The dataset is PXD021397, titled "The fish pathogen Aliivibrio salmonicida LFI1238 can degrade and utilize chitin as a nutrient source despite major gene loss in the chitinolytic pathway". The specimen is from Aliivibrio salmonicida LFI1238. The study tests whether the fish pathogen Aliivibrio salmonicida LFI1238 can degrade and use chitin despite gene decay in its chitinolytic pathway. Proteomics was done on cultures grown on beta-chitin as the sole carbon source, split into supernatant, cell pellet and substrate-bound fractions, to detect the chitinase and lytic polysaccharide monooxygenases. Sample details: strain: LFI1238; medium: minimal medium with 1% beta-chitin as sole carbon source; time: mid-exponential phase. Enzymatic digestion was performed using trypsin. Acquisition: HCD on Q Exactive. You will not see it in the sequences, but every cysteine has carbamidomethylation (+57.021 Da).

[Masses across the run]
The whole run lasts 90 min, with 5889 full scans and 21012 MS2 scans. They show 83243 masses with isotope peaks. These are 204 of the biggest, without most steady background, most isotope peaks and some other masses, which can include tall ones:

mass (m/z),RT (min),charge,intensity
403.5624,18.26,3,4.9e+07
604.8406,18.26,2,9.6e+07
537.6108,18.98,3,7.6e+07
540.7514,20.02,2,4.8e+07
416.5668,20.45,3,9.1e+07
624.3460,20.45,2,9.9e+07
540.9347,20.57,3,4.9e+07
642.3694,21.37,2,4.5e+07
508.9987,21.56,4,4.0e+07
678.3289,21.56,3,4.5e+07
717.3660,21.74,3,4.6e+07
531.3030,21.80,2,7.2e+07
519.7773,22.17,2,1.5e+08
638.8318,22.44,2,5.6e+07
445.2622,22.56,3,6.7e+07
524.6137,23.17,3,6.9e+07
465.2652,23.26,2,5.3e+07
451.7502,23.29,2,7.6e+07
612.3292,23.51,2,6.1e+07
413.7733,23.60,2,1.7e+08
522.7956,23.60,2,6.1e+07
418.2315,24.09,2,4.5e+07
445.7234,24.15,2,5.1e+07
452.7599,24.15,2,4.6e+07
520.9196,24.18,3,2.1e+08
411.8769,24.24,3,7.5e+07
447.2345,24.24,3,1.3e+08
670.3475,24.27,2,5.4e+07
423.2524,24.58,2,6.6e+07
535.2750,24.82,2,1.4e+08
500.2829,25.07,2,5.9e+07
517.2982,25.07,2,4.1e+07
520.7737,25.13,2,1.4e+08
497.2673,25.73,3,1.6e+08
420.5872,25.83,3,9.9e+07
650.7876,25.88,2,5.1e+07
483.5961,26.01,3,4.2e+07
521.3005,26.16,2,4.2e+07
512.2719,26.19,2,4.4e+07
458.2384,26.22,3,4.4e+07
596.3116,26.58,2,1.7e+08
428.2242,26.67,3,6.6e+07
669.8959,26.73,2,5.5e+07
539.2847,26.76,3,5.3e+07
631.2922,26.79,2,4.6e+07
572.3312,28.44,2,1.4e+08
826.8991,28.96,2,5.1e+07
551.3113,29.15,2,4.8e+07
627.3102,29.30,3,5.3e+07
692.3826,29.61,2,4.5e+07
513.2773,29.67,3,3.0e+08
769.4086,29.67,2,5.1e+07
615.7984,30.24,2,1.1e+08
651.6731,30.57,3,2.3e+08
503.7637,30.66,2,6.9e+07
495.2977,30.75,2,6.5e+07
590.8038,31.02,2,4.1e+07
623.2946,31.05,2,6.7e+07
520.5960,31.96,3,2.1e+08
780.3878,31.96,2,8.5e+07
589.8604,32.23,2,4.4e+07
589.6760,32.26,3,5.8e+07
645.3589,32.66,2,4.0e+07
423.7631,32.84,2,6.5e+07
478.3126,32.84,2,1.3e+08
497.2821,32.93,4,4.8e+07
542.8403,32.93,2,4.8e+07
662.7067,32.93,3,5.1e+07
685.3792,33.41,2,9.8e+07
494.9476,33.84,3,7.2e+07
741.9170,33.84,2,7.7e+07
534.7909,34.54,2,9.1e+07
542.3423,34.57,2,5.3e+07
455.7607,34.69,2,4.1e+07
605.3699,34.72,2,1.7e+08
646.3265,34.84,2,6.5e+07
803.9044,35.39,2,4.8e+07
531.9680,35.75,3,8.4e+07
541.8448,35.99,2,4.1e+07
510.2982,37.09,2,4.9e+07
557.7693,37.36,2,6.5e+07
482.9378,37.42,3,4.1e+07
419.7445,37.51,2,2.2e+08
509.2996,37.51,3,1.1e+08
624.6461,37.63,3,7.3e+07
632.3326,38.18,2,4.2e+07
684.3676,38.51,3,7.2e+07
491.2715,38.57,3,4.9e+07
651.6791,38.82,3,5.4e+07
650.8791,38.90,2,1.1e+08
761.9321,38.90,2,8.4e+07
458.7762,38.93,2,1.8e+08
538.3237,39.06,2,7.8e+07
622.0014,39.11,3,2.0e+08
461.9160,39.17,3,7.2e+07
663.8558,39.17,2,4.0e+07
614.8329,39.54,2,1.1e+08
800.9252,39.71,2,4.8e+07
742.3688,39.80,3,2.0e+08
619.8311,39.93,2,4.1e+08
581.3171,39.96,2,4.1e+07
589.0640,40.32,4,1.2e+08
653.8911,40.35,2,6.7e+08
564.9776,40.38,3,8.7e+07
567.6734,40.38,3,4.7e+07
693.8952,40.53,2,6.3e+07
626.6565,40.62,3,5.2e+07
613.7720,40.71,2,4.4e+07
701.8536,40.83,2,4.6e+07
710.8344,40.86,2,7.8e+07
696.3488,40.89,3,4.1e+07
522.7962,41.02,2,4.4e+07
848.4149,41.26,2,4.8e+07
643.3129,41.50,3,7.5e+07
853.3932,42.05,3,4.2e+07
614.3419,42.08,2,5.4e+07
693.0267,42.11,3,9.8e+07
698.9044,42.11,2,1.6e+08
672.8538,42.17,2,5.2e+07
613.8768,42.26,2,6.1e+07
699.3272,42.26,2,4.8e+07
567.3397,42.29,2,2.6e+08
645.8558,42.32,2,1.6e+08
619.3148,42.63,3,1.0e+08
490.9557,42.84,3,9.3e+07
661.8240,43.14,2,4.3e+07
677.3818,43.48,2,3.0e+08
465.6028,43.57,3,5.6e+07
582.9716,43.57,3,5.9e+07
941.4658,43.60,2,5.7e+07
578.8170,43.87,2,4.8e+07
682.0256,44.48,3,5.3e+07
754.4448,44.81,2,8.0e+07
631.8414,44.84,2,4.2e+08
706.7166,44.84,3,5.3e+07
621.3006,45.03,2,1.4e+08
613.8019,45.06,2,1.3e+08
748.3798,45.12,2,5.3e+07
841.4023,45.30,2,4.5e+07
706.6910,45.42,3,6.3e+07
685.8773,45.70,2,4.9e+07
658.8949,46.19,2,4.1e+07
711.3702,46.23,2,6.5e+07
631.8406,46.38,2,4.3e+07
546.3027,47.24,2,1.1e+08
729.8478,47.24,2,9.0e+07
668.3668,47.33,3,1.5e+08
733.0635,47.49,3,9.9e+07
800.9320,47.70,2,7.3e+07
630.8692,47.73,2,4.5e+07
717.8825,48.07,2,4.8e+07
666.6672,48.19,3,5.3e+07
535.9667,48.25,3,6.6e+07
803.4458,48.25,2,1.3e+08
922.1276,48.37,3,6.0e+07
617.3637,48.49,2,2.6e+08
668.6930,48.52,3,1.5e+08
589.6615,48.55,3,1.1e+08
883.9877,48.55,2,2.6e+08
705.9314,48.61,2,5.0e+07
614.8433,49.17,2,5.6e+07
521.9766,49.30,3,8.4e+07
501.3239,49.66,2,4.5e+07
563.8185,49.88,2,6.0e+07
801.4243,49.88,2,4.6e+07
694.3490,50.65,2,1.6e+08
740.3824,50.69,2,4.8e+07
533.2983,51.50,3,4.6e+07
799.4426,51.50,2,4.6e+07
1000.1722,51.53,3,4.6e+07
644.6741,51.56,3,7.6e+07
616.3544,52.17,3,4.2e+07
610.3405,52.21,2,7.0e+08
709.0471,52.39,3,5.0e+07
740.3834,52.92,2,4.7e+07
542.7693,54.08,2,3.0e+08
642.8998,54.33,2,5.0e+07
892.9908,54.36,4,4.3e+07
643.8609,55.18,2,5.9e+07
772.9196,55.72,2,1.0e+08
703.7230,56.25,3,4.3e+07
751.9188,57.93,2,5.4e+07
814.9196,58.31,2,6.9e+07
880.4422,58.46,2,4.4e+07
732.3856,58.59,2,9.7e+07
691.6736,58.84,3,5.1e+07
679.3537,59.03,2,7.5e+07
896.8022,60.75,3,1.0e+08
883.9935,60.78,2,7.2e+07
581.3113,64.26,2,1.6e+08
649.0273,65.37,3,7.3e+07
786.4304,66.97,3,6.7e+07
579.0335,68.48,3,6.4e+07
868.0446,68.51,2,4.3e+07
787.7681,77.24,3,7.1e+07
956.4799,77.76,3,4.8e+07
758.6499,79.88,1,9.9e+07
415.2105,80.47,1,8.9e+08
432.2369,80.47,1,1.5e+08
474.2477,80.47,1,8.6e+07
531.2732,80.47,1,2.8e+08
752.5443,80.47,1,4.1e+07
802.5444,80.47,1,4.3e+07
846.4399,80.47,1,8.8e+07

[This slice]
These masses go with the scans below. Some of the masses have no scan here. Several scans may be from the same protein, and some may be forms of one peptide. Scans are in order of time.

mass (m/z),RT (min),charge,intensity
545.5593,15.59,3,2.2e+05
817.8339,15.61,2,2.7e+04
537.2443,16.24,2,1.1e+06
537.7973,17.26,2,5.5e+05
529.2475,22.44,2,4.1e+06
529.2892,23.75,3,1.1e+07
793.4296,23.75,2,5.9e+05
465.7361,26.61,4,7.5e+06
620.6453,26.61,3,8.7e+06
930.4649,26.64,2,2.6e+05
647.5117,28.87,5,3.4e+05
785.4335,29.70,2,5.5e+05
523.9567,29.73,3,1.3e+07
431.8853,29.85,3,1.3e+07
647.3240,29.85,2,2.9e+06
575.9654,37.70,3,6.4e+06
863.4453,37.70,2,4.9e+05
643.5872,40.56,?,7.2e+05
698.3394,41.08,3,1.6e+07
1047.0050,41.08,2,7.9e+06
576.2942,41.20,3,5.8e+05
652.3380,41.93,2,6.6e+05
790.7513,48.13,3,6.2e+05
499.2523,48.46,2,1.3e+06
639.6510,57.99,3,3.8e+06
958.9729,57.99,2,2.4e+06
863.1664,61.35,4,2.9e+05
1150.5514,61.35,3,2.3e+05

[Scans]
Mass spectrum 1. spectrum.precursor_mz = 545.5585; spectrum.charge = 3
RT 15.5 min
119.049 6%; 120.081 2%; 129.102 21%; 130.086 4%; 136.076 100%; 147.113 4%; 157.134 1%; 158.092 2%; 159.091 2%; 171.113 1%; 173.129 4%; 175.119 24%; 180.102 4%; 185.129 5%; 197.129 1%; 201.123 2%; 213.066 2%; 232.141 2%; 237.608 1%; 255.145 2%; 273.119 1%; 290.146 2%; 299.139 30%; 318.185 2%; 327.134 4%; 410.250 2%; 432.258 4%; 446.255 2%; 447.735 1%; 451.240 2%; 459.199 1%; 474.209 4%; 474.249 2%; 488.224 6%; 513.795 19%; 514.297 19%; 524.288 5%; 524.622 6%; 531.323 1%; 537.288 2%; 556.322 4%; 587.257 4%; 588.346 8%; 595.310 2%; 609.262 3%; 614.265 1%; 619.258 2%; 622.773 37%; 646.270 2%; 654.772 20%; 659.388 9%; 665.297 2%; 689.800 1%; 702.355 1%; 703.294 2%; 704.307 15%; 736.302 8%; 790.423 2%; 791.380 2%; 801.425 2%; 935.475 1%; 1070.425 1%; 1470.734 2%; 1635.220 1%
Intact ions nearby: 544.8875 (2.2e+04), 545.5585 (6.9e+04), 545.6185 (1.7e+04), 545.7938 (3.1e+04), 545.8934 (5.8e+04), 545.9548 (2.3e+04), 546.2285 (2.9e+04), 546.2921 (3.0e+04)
Fragment assignments:
imm Y	136.076
y1-NH3	158.092
imm W	159.091
y1	175.119
y2-NH3	273.119
y2	290.146
a2	299.139
b2	327.134
y3-NH3	459.199
y7++	488.224
y9-CH4SO++	587.257
y9++	619.258
y10-CH4SO++	622.773
y10++	654.772
y5	704.307
y11++	736.302
First choice: YYAM[Oxidation]DRDNNWDR
Chance of being right: 99%
From: 2,3-bisphosphoglycerate-independent phosphoglycerate mutase (gpmI, B6EHF5)
Probably mixed in: RGM[Oxidation]IKDQMAGVTGVR (3+, m/z 545.62): y4 432.258, b4 474.249, y5 531.323, y6 588.346, y7 659.388, y8 790.423

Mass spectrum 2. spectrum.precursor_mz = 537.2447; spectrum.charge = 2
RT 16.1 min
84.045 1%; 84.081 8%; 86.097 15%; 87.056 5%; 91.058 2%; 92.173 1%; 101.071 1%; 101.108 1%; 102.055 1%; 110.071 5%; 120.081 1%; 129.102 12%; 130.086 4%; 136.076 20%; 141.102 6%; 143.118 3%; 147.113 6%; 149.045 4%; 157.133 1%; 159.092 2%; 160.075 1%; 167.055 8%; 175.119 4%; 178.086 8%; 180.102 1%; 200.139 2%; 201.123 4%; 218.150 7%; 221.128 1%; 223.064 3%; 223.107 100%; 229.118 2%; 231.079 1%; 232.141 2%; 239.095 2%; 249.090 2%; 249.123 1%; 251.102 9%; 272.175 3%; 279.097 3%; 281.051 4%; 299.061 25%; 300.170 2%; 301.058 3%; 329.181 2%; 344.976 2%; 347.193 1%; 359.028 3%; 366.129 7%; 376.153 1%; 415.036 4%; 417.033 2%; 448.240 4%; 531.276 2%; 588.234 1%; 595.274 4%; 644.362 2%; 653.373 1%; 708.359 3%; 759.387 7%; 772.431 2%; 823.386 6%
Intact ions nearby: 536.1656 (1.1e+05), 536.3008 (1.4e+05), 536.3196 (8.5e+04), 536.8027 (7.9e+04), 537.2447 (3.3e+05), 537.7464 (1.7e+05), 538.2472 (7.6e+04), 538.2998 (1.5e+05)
Fragment assignments:
imm E-H2O	84.045
imm K-NH3	84.081
imm L/I	86.097
imm K	101.108
imm E	102.055
y1-H2O	129.102
y1-NH3	130.086
imm Y	136.076
y1	147.113
y2-H2O	200.139
y2-NH3	201.123
y2	218.150
a2	223.107
int DL	229.118
int M[Oxidation]T-H2O	231.079
int M[Oxidation]T	249.090
b2	251.102
int YD	279.097
y3-H2O	329.181
y3	347.193
b3	366.129
int DLM[Oxidation]	376.153
y4	448.240
y5-CH4SO	531.276
y5	595.274
y6-CH4SO	644.362
y6	708.359
y7-CH4SO	759.387
y7	823.386
First choice: SYDLM[Oxidation]TEAK
Chance of being right: 99%
From: 2,3-bisphosphoglycerate-independent phosphoglycerate mutase (gpmI, B6EHF5)

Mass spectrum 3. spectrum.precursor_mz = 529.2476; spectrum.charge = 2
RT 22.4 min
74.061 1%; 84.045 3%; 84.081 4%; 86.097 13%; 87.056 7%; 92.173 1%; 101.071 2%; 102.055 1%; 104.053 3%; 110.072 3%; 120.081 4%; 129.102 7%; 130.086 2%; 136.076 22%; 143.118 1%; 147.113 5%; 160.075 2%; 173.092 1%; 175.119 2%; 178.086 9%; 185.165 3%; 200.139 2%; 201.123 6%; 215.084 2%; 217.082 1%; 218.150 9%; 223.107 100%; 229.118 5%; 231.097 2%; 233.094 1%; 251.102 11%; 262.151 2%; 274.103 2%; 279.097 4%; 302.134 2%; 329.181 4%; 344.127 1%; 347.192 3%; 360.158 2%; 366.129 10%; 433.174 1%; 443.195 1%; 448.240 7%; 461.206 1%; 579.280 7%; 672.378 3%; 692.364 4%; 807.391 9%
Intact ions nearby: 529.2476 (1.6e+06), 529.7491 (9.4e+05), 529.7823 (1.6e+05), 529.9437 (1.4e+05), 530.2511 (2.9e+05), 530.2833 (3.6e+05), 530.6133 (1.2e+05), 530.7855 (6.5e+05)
Relative to scan 2, the neutral mass is about 15.99 Da lighter. Shared peaks include that scan's b2, b3, y1, y2, y3 and y4. Moved by the same mass: scan 2's y5 to 579.280, y6 to 692.364, y7 to 807.391.
Fragment assignments:
imm T	74.061
imm E-H2O	84.045
imm K-NH3	84.081
imm L/I	86.097
imm E	102.055
imm M	104.053
y1-H2O	129.102
y1-NH3	130.086
imm Y	136.076
y1	147.113
y2-H2O	200.139
y2-NH3	201.123
y2	218.150
a2	223.107
int DL	229.118
int TE	231.097
b2-H2O	233.094
b2	251.102
int YD	279.097
int TEA	302.134
y3-H2O	329.181
y3	347.192
int DLM	360.158
b3	366.129
int MTEA	433.174
y4	448.240
b4-H2O	461.206
y5	579.280
y6	692.364
y7	807.391
First choice: SYDLMTEAK
Chance of being right: 99%
From: 2,3-bisphosphoglycerate-independent phosphoglycerate mutase (gpmI, B6EHF5)

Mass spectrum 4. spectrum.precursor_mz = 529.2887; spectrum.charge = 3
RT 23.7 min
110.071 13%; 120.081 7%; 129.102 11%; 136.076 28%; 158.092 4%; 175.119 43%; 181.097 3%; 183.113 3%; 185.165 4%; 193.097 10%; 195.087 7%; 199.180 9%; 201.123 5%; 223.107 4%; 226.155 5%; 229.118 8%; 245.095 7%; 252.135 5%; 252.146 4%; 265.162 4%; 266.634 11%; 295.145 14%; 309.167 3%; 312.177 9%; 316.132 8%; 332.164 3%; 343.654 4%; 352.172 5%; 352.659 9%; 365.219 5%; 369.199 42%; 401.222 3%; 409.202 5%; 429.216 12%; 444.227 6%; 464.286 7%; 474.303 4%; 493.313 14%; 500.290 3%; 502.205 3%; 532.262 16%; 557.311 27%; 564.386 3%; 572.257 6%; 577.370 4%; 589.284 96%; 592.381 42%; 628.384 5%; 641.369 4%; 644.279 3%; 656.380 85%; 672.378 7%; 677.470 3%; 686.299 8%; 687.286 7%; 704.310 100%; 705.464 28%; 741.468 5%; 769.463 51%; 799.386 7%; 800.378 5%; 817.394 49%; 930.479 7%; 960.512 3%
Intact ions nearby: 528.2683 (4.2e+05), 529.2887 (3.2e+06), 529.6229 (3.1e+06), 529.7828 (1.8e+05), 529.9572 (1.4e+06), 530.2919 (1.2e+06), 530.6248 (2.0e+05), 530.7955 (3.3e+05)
Fragment assignments:
imm H	110.071
imm Y	136.076
y1-NH3	158.092
y1	175.119
int GH	195.087
int LD-CO	201.123
b2	226.155
int LD	229.118
int PM[Oxidation]	245.095
y4++	266.634
y5++	295.145
y2	312.177
int PM[Oxidation]A	316.132
int M[Oxidation]AL	332.164
y6-H2O++	343.654
y3-NH3	352.172
y6++	352.659
y3	369.199
y7++	409.202
int PM[Oxidation]AL	429.216
b4	444.227
b5-CH4SO	493.313
y4	532.262
b5	557.311
y5-NH3	572.257
y5	589.284
b6-CH4SO	592.381
a6	628.384
int PM[Oxidation]ALVI	641.369
b6	656.380
y6-H2O	686.299
y6-NH3	687.286
y6	704.310
b7-CH4SO	705.464
a7	741.468
b7	769.463
y7-H2O	799.386
y7	817.394
y8	930.479
First choice: KPM[Oxidation]ALVILDGYGHR
Chance of being right: 99%
From: 2,3-bisphosphoglycerate-independent phosphoglycerate mutase (gpmI, B6EHF5)

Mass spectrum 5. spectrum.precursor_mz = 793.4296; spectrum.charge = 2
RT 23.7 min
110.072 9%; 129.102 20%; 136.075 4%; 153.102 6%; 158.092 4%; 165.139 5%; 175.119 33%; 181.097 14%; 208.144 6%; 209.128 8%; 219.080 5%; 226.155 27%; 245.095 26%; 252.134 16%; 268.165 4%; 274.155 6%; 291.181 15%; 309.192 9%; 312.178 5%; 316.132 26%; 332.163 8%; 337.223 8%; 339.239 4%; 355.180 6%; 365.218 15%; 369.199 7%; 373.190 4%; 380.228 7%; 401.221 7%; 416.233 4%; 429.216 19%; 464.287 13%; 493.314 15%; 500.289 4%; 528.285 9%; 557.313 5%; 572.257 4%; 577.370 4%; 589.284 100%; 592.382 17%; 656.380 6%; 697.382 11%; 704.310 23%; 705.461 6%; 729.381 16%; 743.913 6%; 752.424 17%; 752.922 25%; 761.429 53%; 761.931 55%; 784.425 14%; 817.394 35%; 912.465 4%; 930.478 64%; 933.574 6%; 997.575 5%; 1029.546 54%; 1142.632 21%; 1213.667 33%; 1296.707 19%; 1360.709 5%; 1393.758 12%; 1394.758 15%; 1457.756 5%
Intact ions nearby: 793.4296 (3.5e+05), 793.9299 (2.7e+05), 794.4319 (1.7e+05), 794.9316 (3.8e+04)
The same neutral mass as scan 4, at another charge and at about the same time. Recurring here: that scan's b6, y1, y2, y3, y5, y6, y7 and y8.
Fragment assignments:
imm H	110.072
imm Y	136.075
y1-NH3	158.092
y1	175.119
b2-H2O	208.144
b2-NH3	209.128
int M[Oxidation]A	219.080
b2	226.155
int PM[Oxidation]	245.095
b3-CH4SO	309.192
y2	312.178
int PM[Oxidation]A	316.132
int M[Oxidation]AL	332.163
b3-H2O	355.180
y3	369.199
b3	373.190
b4-CH4SO	380.228
int PM[Oxidation]AL	429.216
b5-CH4SO	493.314
int PM[Oxidation]ALV	528.285
b5	557.313
y5-NH3	572.257
y5	589.284
b6-CH4SO	592.382
b6	656.380
y13-CH4SO++	697.382
y6	704.310
b7-CH4SO	705.461
y13++	729.381
p-CH4SO++	761.429
p-CH4SO++ isotope	761.931
p-H2O++	784.425
y7	817.394
y8-H2O	912.465
y8	930.478
b9-CH4SO	933.574
b9	997.575
y9	1029.546
y10	1142.632
y11	1213.667
y12-CH4SO	1296.707
y12	1360.709
y13-CH4SO	1393.758
y13-CH4SO isotope	1394.758
y13	1457.756
First choice: KPM[Oxidation]ALVILDGYGHR
Chance of being right: 99%
From: 2,3-bisphosphoglycerate-independent phosphoglycerate mutase (gpmI, B6EHF5)

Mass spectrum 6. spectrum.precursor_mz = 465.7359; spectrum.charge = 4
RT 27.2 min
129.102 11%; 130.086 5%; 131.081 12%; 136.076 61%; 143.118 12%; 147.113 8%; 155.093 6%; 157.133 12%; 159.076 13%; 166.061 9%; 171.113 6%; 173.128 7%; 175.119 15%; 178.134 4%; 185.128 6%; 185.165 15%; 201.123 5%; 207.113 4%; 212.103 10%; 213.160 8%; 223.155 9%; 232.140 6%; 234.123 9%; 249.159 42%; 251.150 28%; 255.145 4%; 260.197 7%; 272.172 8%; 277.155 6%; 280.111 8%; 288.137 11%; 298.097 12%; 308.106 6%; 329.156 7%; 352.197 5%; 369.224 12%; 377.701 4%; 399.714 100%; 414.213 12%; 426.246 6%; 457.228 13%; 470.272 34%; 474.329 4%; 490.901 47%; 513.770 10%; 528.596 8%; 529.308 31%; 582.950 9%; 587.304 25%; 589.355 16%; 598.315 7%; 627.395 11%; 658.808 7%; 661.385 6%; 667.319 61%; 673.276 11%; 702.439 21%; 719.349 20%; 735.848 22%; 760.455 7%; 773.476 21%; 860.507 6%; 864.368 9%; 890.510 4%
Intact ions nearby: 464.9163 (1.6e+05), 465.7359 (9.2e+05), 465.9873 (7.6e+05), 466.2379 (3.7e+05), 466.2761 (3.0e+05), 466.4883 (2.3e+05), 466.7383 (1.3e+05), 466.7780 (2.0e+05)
Fragment assignments:
imm Y	136.076
y1	175.119
int LH-CO	223.155
a2	249.159
int LH	251.150
y2-NH3	255.145
y2	272.172
b2	277.155
int CF-CO	280.111
int HC	298.097
int CF	308.106
int DGR	329.156
y3-NH3	352.197
y3	369.224
y7++	399.714
int YLH	414.213
y8++	457.228
y4	470.272
y12+++	490.901
y9++	513.770
y13+++	528.596
y14+++	582.950
y10++	587.304
y11-NH3++	658.808
y11++	667.319
y12++	735.848
First choice: IYLHCFLDGRDTPPR
Chance of being right: 99%
From: 2,3-bisphosphoglycerate-independent phosphoglycerate mutase (gpmI, B6EHF5)

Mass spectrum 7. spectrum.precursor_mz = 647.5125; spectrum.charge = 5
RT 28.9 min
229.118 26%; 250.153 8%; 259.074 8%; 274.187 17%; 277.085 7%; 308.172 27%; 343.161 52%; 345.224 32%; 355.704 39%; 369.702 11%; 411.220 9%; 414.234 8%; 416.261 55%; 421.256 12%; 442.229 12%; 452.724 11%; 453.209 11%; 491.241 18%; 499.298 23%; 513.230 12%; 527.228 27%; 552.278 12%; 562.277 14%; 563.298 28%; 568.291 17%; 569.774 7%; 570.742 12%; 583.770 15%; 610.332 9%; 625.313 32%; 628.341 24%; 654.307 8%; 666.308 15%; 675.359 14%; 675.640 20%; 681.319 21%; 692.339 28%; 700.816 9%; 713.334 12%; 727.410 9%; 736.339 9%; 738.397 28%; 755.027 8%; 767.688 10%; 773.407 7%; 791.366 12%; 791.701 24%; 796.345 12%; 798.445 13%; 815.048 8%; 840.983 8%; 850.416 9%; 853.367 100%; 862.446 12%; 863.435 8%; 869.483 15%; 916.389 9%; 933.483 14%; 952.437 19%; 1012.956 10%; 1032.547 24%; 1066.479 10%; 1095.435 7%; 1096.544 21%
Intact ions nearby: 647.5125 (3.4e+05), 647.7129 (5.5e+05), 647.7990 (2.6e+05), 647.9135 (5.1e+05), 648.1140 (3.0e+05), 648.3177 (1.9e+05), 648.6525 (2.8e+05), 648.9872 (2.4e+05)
Fragment assignments:
y2	274.187
b3	308.172
y3	345.224
y4	416.261
b4	421.256
y5-CH4SO	499.298
y5	563.298
y6-CH4SO	628.341
b19+++	675.640
y6	692.339
b20+++	713.334
y7-CH4SO	727.410
b21+++	767.688
b22+++	791.366
b22+++ isotope	791.701
y8-CH4SO	798.445
b23+++	815.048
y8	862.446
y9-CH4SO	869.483
y9	933.483
b19++	1012.956
y10-CH4SO	1032.547
y10	1096.544
First choice: AVHIMGLM[Dioxidation]SPGGVHSHEDHIYAAVEM[Oxidation]AAVR
Chance of being right: 20%
Other candidates: AVHIM[Dioxidation]GLMSPGGVHSHEDHIYAAVEM[Oxidation]AAVR, probability 15%
From: 2,3-bisphosphoglycerate-independent phosphoglycerate mutase (gpmI, B6EHF5), if the peptide is right

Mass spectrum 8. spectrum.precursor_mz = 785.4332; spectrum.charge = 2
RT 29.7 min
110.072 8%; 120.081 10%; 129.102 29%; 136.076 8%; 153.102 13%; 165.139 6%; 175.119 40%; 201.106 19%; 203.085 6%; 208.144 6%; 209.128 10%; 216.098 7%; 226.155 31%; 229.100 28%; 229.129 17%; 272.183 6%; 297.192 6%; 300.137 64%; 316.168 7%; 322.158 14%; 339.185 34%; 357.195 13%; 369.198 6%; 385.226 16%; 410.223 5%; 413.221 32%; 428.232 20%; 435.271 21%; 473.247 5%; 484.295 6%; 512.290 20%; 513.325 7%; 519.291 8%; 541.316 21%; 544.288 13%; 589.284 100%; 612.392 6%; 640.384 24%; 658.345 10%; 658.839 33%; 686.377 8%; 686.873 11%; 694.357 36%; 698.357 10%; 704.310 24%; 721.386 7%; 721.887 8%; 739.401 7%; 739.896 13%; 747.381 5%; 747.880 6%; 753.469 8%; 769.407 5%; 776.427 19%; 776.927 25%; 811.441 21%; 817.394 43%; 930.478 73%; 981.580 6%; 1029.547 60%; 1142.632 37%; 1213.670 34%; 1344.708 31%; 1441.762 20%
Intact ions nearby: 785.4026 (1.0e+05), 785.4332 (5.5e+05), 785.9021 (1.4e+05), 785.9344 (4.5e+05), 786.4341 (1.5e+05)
Compared with scan 4, this peptide measures about 15.99 Da lighter. Shared peaks include scan 4's b2, y1, y3, y5, y6, y7 and y8. Shifted by that mass: that scan's b4 to 428.232, b5 to 541.316, b6 to 640.384, b7 to 753.469.
Fragment assignments:
imm H	110.072
imm Y	136.076
y1	175.119
int PM-CO	201.106
int MA	203.085
b2-H2O	208.144
b2-NH3	209.128
b2	226.155
int PM	229.100
int PMA	300.137
int MAL	316.168
b3-H2O	339.185
b3	357.195
y3	369.198
b4-H2O	410.223
int PMAL	413.221
b4	428.232
int PMALV	512.290
a5	513.325
b5	541.316
y5	589.284
a6	612.392
b6	640.384
y6	704.310
y13++	721.386
y13++ isotope	721.887
b7	753.469
p-H2O++	776.427
p-H2O++ isotope	776.927
y7	817.394
y8	930.478
b9	981.580
y9	1029.547
y10	1142.632
y11	1213.670
y12	1344.708
y13	1441.762
First choice: KPMALVILDGYGHR
Chance of being right: 99%
From: 2,3-bisphosphoglycerate-independent phosphoglycerate mutase (gpmI, B6EHF5)

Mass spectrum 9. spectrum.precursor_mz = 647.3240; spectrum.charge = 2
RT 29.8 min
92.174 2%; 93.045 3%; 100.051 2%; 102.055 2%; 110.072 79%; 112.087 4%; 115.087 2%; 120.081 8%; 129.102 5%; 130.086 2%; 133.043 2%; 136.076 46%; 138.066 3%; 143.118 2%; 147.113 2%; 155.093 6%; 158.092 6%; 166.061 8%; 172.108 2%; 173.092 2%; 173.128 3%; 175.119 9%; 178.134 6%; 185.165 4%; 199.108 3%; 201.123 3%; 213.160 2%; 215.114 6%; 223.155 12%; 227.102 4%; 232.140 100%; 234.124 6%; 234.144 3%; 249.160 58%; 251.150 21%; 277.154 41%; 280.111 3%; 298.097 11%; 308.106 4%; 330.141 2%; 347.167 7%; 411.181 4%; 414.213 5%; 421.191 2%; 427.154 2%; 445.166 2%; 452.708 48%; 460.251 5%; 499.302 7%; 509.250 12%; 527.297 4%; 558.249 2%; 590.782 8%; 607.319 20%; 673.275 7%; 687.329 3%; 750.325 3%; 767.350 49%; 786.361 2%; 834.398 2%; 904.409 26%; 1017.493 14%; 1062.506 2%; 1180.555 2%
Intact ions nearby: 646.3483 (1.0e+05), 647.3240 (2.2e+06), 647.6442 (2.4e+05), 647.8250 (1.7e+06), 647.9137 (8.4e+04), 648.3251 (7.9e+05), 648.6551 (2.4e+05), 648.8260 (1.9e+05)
Against scan 6, the neutral mass is about 566.28 Da lighter. Recurring here: scan 6's b2 and y1. Moved by the same mass, divided by the ion's charge: scan 6's y12++ to 452.708 (y7++ here).
Fragment assignments:
imm H	110.072
imm R-NH3	112.087
imm F	120.081
imm C(cam)	133.043
imm Y	136.076
y1-NH3	158.092
y1	175.119
y2-NH3	215.114
int LH-CO	223.155
y2	232.140
a2	249.160
int LH	251.150
b2	277.154
int CF-CO	280.111
int HC	298.097
int CF	308.106
y3-NH3	330.141
y3	347.167
int LHC	411.181
int YLH	414.213
int CFL	421.191
int HCF	445.166
y7++	452.708
y4	460.251
a4	499.302
y8++	509.250
b4	527.297
int LHCF	558.249
y9++	590.782
y5	607.319
b5	687.329
y6-NH3	750.325
y6	767.350
b6	834.398
y7	904.409
y8	1017.493
b8	1062.506
y9	1180.555
First choice: IYLHCFLDGR
Chance of being right: 99%
From: 2,3-bisphosphoglycerate-independent phosphoglycerate mutase (gpmI, B6EHF5)

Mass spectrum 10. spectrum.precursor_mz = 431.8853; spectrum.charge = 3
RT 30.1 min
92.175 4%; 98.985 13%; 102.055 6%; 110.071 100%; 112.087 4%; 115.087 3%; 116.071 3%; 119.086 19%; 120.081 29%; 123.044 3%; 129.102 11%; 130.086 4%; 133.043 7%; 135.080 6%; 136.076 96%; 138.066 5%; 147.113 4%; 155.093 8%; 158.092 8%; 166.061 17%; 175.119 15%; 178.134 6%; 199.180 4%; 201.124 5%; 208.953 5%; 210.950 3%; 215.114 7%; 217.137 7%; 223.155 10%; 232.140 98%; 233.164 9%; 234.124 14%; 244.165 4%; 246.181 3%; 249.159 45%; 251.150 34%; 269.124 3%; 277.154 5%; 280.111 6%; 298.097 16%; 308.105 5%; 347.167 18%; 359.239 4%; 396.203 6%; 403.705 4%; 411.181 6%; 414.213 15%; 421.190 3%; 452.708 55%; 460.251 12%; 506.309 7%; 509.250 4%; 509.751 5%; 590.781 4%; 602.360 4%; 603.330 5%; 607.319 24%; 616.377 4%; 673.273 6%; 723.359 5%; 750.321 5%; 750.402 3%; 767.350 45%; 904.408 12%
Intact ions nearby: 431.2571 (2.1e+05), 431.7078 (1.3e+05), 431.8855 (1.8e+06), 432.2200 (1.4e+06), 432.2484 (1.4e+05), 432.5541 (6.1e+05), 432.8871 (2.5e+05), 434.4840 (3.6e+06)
Same neutral mass as scan 9, in a different charge state and at about the same time. The peaks in common include scan 9's y3, y4, y5, y6, y7, y7++, y8++ and y9++.
Fragment assignments:
imm H	110.071
imm R-NH3	112.087
imm F	120.081
imm C(cam)	133.043
imm Y	136.076
y1-NH3	158.092
y1	175.119
y2-NH3	215.114
int LH-CO	223.155
y2	232.140
a2	249.159
int LH	251.150
b2	277.154
int CF-CO	280.111
int HC	298.097
int CF	308.105
y3	347.167
int LHC	411.181
int YLH	414.213
int CFL	421.190
y7++	452.708
y4	460.251
y8++	509.250
y8++ isotope	509.751
y9++	590.781
y5	607.319
y6-NH3	750.321
y6	767.350
y7	904.408
First choice: IYLHCFLDGR
Chance of being right: 99%
From: 2,3-bisphosphoglycerate-independent phosphoglycerate mutase (gpmI, B6EHF5)

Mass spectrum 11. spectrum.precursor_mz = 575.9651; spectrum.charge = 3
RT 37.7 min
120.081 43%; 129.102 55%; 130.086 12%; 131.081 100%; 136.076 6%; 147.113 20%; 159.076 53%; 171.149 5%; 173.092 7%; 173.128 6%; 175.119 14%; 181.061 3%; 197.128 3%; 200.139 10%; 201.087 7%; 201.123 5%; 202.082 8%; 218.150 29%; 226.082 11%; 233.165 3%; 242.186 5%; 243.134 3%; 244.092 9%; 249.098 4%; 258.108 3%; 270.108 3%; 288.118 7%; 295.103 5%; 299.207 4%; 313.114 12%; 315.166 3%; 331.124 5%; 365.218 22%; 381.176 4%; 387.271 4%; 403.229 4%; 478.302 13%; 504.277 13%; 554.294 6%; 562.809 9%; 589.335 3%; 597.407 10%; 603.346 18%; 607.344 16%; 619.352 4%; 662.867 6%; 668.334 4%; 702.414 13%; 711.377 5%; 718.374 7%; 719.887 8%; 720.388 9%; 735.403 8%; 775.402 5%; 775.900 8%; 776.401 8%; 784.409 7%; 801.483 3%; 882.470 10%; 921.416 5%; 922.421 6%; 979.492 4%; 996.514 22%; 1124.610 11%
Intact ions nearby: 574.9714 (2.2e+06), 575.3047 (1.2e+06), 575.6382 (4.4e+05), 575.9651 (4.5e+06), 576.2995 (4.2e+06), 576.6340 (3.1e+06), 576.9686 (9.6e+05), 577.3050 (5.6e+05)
Fragment assignments:
imm F	120.081
y1-H2O	129.102
y1-NH3	130.086
a2	131.081
y1	147.113
b2	159.076
int AE-CO	173.092
y2-H2O	200.139
int AE	201.087
y2-NH3	201.123
int NS	202.082
y2	218.150
int EN-H2O	226.082
int LK	242.186
int EL	243.134
int EN	244.092
int QE	258.108
b3-H2O	270.108
b3	288.118
int ENS-H2O	313.114
int NSL	315.166
int ENS	331.124
y3	365.218
y4	478.302
y9-NH3++	554.294
y9++	562.809
y5-H2O	589.335
y5	607.344
y10++	619.352
y11++	662.867
y12-NH3++	711.377
y6-NH3	718.374
y12++	719.887
y12++ isotope	720.388
y6	735.403
y13-H2O++	775.402
y13-NH3++	775.900
y13-NH3++ isotope	776.401
y13++	784.409
y7	882.470
y8-NH3	979.492
y8	996.514
y9	1124.610
First choice: SAENSLKNFQELFAK
Chance of being right: 99%
From: 2,3-bisphosphoglycerate-independent phosphoglycerate mutase (gpmI, B6EHF5)

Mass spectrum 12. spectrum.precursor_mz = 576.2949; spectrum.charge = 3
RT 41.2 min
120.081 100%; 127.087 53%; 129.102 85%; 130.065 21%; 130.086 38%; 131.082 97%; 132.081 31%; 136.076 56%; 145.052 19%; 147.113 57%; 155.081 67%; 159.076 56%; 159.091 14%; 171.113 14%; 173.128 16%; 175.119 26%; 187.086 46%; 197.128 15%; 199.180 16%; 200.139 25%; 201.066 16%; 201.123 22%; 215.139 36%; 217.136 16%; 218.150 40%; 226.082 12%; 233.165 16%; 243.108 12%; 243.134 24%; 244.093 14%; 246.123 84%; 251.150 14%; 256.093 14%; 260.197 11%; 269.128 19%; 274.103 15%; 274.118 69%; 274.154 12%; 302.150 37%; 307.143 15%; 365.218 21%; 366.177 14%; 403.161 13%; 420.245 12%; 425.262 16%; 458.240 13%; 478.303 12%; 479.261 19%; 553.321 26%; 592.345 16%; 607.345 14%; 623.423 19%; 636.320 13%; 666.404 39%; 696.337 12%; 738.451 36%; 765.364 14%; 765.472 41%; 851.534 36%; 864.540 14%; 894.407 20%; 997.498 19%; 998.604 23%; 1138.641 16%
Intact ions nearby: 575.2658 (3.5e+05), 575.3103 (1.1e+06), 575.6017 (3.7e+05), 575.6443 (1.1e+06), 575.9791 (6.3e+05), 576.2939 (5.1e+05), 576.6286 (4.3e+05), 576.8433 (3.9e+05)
Against scan 11, this peptide measures about 0.99 Da heavier. Recurring here: scan 11's b2, y1, y2, y3, y4 and y5. Moved by the same mass: that scan's y8 to 997.498.
Fragment assignments:
imm F	120.081
y1-H2O	129.102
y1-NH3	130.086
a2	131.082
y1	147.113
b2	159.076
y2-H2O	200.139
y2-NH3	201.123
y2	218.150
y3	365.218
y4	478.303
y5	607.345
y8	997.498
First choice: SAENSLKN[Deamidated]FQELFAK
Chance of being right: 50%
Other candidates: SAENSLKNFQ[Deamidated]ELFAK, probability 45%
From: 2,3-bisphosphoglycerate-independent phosphoglycerate mutase (gpmI, B6EHF5)

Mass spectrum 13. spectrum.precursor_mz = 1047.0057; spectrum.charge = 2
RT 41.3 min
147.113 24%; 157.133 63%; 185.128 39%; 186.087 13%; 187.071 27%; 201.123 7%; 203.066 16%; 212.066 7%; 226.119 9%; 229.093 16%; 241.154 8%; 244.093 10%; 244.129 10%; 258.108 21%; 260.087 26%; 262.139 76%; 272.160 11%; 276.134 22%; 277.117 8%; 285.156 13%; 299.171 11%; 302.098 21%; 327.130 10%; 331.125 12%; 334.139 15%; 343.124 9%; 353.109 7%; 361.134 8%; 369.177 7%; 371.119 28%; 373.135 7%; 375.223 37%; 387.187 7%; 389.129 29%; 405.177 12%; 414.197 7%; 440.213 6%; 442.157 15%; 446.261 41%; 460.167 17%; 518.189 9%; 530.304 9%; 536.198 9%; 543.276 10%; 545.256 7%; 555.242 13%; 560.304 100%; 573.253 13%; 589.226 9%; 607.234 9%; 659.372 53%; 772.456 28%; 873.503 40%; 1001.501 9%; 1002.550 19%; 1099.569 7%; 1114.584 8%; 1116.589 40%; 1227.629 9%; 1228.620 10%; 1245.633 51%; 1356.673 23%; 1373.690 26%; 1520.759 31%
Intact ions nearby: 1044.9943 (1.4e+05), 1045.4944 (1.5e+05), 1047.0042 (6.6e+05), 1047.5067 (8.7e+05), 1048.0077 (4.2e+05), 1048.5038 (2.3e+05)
Fragment assignments:
y1	147.113
a2	157.133
b2	185.128
int NA	186.087
int GE	187.071
int IS	201.123
int SD	203.066
int EN	244.093
y2-H2O	244.129
int QE	258.108
int SDG	260.087
y2	262.139
b3	272.160
int FQ	276.134
int EF	277.117
int VNA	285.156
int NAI	299.171
int DGE	302.098
int GEF	334.139
b4-H2O	369.177
int ENE	373.135
y3	375.223
b4	387.187
int SDGE	389.129
int EFQ	405.177
int NAID	414.197
y4	446.261
y5-NH3	543.276
a6	545.256
b6-H2O	555.242
y5	560.304
b6	573.253
y6	659.372
y7	772.456
y8	873.503
y9	1002.550
y10-NH3	1099.569
y10	1116.589
y11-H2O	1227.629
y11	1245.633
y12-NH3	1356.673
y12	1373.690
y13	1520.759
First choice: AISDGEFQENETLVNAIDK
Chance of being right: 99%
From: 2,3-bisphosphoglycerate-independent phosphoglycerate mutase (gpmI, B6EHF5)

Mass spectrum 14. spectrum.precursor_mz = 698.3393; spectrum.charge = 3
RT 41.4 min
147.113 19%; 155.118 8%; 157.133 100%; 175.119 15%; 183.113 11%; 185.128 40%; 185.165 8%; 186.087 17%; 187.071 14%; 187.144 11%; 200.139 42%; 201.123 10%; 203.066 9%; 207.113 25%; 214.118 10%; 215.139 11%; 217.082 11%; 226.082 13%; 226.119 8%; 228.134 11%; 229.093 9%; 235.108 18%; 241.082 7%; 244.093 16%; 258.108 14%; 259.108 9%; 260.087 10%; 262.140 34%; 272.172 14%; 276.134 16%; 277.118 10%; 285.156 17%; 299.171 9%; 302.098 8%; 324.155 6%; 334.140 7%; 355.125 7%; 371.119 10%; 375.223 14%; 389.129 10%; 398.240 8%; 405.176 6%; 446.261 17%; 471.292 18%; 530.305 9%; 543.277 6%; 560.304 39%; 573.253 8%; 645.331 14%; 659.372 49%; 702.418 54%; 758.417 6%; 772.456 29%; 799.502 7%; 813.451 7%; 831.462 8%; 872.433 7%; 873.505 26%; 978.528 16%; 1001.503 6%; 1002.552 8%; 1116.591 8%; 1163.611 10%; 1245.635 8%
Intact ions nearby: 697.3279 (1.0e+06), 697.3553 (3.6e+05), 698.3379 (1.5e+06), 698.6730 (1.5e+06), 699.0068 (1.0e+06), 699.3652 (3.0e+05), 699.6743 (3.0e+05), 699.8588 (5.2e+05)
Same neutral mass as scan 13, in a different charge state and at about the same time. The peaks in common include that scan's y4, y5, y6, y7, y8, y9, y10 and y11.
Fragment assignments:
y1	147.113
a2	157.133
int IS-H2O	183.113
b2	185.128
int NA	186.087
int GE	187.071
int TL-CO	187.144
int IS	201.123
int SD	203.066
int VN	214.118
int TL	215.139
int EN-H2O	226.082
int EN	244.093
int QE	258.108
int EF-H2O	259.108
int SDG	260.087
y2	262.140
int FQ	276.134
int EF	277.118
int VNA	285.156
int NAI	299.171
int DGE	302.098
int GEF	334.140
y3	375.223
int SDGE	389.129
int LVNA	398.240
int EFQ	405.176
y4	446.261
y5-NH3	543.277
y5	560.304
b6	573.253
y6	659.372
y7	772.456
y8	873.505
y9	1002.552
y10	1116.591
y11	1245.635
First choice: AISDGEFQENETLVNAIDK
Chance of being right: 99%
From: 2,3-bisphosphoglycerate-independent phosphoglycerate mutase (gpmI, B6EHF5)

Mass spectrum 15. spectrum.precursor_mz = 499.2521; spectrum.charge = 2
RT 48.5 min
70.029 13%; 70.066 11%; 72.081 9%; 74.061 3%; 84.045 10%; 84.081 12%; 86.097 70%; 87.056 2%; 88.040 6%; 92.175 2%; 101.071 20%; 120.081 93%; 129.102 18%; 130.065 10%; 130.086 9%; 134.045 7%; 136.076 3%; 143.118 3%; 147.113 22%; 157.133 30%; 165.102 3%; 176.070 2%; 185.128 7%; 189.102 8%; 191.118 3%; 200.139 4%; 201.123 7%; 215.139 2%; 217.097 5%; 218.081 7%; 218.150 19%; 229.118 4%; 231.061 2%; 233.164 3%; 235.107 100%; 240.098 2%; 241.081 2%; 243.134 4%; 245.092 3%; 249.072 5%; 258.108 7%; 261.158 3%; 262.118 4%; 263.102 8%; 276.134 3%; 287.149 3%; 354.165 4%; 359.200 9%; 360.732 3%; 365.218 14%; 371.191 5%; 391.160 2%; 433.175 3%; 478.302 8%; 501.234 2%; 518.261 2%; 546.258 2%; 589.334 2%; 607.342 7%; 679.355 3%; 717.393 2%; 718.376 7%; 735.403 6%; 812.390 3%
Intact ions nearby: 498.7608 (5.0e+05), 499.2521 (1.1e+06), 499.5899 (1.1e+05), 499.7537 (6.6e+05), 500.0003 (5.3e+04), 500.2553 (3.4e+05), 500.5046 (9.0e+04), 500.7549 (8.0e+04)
Against scan 11, this peptide measures about 728.38 Da lighter. The peaks in common include scan 11's y1, y2, y3, y4, y5 and y6.
Fragment assignments:
imm E-H2O	84.045
imm K-NH3	84.081
imm L/I	86.097
a1	88.040
imm Q	101.071
imm F	120.081
y1-H2O	129.102
y1-NH3	130.086
y1	147.113
y2-H2O	200.139
y2-NH3	201.123
int EL-CO	215.139
y2	218.150
int LF-CO	233.164
a2	235.107
int QE-H2O	240.098
int EL	243.134
b2-H2O	245.092
int QE	258.108
int LF	261.158
b2	263.102
int FQ	276.134
y6-H2O++	359.200
y3	365.218
int QEL	371.191
b3	391.160
y4	478.302
int FQEL	518.261
y5-H2O	589.334
y5	607.342
y6-H2O	717.393
y6-NH3	718.376
y6	735.403
First choice: N[Deamidated]FQELFAK
Chance of being right: 99%
From: 2,3-bisphosphoglycerate-independent phosphoglycerate mutase (gpmI, B6EHF5)

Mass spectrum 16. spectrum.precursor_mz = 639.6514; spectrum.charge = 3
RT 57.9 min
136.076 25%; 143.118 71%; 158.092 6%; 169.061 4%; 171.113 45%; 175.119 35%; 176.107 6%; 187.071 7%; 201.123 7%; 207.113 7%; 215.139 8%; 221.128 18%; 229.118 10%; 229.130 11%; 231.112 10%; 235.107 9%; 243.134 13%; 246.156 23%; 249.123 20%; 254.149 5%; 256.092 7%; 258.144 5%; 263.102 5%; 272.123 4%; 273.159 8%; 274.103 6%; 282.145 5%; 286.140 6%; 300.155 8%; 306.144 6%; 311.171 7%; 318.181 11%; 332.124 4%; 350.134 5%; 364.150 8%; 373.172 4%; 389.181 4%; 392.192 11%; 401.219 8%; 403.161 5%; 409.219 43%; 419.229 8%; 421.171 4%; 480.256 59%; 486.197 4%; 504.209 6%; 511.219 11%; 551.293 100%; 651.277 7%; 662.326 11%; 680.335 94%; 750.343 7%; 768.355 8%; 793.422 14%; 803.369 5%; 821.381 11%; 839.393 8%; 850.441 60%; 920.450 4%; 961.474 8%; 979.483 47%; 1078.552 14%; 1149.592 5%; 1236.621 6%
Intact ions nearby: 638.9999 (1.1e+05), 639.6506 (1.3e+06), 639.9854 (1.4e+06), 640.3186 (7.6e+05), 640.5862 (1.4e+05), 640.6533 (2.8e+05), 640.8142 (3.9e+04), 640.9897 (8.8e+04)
Fragment assignments:
imm Y	136.076
a2	143.118
y1-NH3	158.092
int EG-H2O	169.061
b2	171.113
y1	175.119
int EG	187.071
int VE-CO	201.123
int AY-CO	207.113
int LE-CO	215.139
int FT-CO	221.128
int VE	229.118
y2-NH3	229.130
int FT-H2O	231.112
int AY	235.107
int LE	243.134
y2	246.156
int FT	249.123
int DSA-H2O	256.092
int SAV	258.144
int FD	263.102
int EAA	272.123
int DSA	274.103
int AVE-H2O	282.145
int VEG	286.140
int AVE	300.155
int AAY	306.144
b3	318.181
int FDS-H2O	332.124
int FDS	350.134
int TFD	364.150
int DSAV	373.172
y3-NH3	392.192
b4-H2O	401.219
y3	409.219
b4	419.229
int FDSA	421.171
y4	480.256
int FTFD	511.219
y5	551.293
y6-H2O	662.326
y6	680.335
b7-H2O	750.343
b7	768.355
y7	793.422
b8-H2O	821.381
b8	839.393
y8	850.441
b9-H2O	920.450
y9-H2O	961.474
y9	979.483
y10	1078.552
y11	1149.592
y12	1236.621
First choice: AVFTFDSAVEGLEAAYAR
Chance of being right: 99%
From: 2,3-bisphosphoglycerate-independent phosphoglycerate mutase (gpmI, B6EHF5)

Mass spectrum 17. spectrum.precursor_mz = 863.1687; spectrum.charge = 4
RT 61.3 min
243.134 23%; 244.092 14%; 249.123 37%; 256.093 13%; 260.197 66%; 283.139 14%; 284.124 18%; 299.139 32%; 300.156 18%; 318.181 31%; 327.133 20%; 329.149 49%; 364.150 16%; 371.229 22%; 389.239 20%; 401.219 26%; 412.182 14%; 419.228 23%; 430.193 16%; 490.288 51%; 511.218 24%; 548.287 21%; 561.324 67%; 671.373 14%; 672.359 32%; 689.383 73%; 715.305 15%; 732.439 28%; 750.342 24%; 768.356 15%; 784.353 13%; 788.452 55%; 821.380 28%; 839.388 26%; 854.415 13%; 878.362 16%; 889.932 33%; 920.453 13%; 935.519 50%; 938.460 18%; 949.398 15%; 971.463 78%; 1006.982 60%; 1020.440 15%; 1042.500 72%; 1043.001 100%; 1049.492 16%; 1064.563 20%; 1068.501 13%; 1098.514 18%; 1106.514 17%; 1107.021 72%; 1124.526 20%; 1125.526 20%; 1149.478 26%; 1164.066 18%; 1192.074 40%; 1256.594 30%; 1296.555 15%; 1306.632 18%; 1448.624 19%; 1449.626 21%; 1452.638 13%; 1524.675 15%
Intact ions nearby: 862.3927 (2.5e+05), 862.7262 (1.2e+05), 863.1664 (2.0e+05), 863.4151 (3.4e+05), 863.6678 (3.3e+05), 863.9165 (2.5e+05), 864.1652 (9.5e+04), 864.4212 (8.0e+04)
Relative to scan 16, this peptide measures about 1532.71 Da heavier. Shared peaks include scan 16's b3, b4, b7 and b8.
Fragment assignments:
int LE	243.134
int EN	244.092
int FT	249.123
y2	260.197
int AVE	300.156
b3	318.181
int TFD	364.150
y3-H2O	371.229
y3	389.239
b4-H2O	401.219
b4	419.228
int QATE	430.193
y4	490.288
int FTFD	511.218
b5-H2O	548.287
y5	561.324
y6-H2O	671.373
y6-NH3	672.359
y6	689.383
b7-H2O	750.342
b7	768.356
y7	788.452
b8-H2O	821.380
b8	839.388
y14++	854.415
y15++	889.932
b9-H2O	920.453
y8	935.519
b9	938.460
y16++	971.463
y17++	1006.982
y18++	1042.500
y18++ isotope	1043.001
b10-H2O	1049.492
y9	1064.563
y19-NH3++	1098.514
b11-H2O	1106.514
y19++	1107.021
b11	1124.526
b11 isotope	1125.526
y21++	1192.074
y22++	1256.594
First choice: AVFTFDSAVEGLEAAYAREENDEFVQATEIK
Chance of being right: 99%
From: 2,3-bisphosphoglycerate-independent phosphoglycerate mutase (gpmI, B6EHF5)

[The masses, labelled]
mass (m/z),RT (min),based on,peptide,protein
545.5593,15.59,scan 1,YYAM[Oxidation]DRDNNWDR,gpmI
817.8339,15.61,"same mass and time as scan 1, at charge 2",YYAM[Oxidation]DRDNNWDR,gpmI
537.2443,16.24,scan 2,SYDLM[Oxidation]TEAK,gpmI
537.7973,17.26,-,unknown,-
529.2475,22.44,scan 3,SYDLMTEAK,gpmI
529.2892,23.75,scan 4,KPM[Oxidation]ALVILDGYGHR,gpmI
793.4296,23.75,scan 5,KPM[Oxidation]ALVILDGYGHR,gpmI
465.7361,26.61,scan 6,IYLHCFLDGRDTPPR,gpmI
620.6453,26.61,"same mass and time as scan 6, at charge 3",IYLHCFLDGRDTPPR,gpmI
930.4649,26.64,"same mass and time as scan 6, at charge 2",IYLHCFLDGRDTPPR,gpmI
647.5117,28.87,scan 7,AVHIMGLM[Dioxidation]SPGGVHSHEDHIYAAVEM[Oxidation]AAVR (only a guess),"gpmI, if the peptide is right"
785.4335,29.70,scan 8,KPMALVILDGYGHR,gpmI
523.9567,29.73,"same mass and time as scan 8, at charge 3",KPMALVILDGYGHR,gpmI
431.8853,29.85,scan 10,IYLHCFLDGR,gpmI
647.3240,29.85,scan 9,IYLHCFLDGR,gpmI
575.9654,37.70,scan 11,SAENSLKNFQELFAK,gpmI
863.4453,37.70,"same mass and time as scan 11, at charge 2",SAENSLKNFQELFAK,gpmI
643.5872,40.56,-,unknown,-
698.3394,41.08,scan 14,AISDGEFQENETLVNAIDK,gpmI
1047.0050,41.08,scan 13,AISDGEFQENETLVNAIDK,gpmI
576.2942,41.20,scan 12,SAENSLKN[Deamidated]FQELFAK (site uncertain),gpmI
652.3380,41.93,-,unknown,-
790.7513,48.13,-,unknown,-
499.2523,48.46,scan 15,N[Deamidated]FQELFAK,gpmI
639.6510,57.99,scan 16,AVFTFDSAVEGLEAAYAR,gpmI
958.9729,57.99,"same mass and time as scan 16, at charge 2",AVFTFDSAVEGLEAAYAR,gpmI
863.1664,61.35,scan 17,AVFTFDSAVEGLEAAYAREENDEFVQATEIK,gpmI
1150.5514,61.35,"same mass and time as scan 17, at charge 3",AVFTFDSAVEGLEAAYAREENDEFVQATEIK,gpmI

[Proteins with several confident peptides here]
- Scans 1, 2, 3, 4, 5, 6, 8, 9, 10, 11, 12, 13, 14, 15, 16 and 17: 10 peptides of 2,3-bisphosphoglycerate-independent phosphoglycerate mutase (gpmI, B6EHF5). These scans cover residues 11-24, 92-110, 151-180, 193-204 and 208-247 of its 516 residues. Scan 7 may belong here too.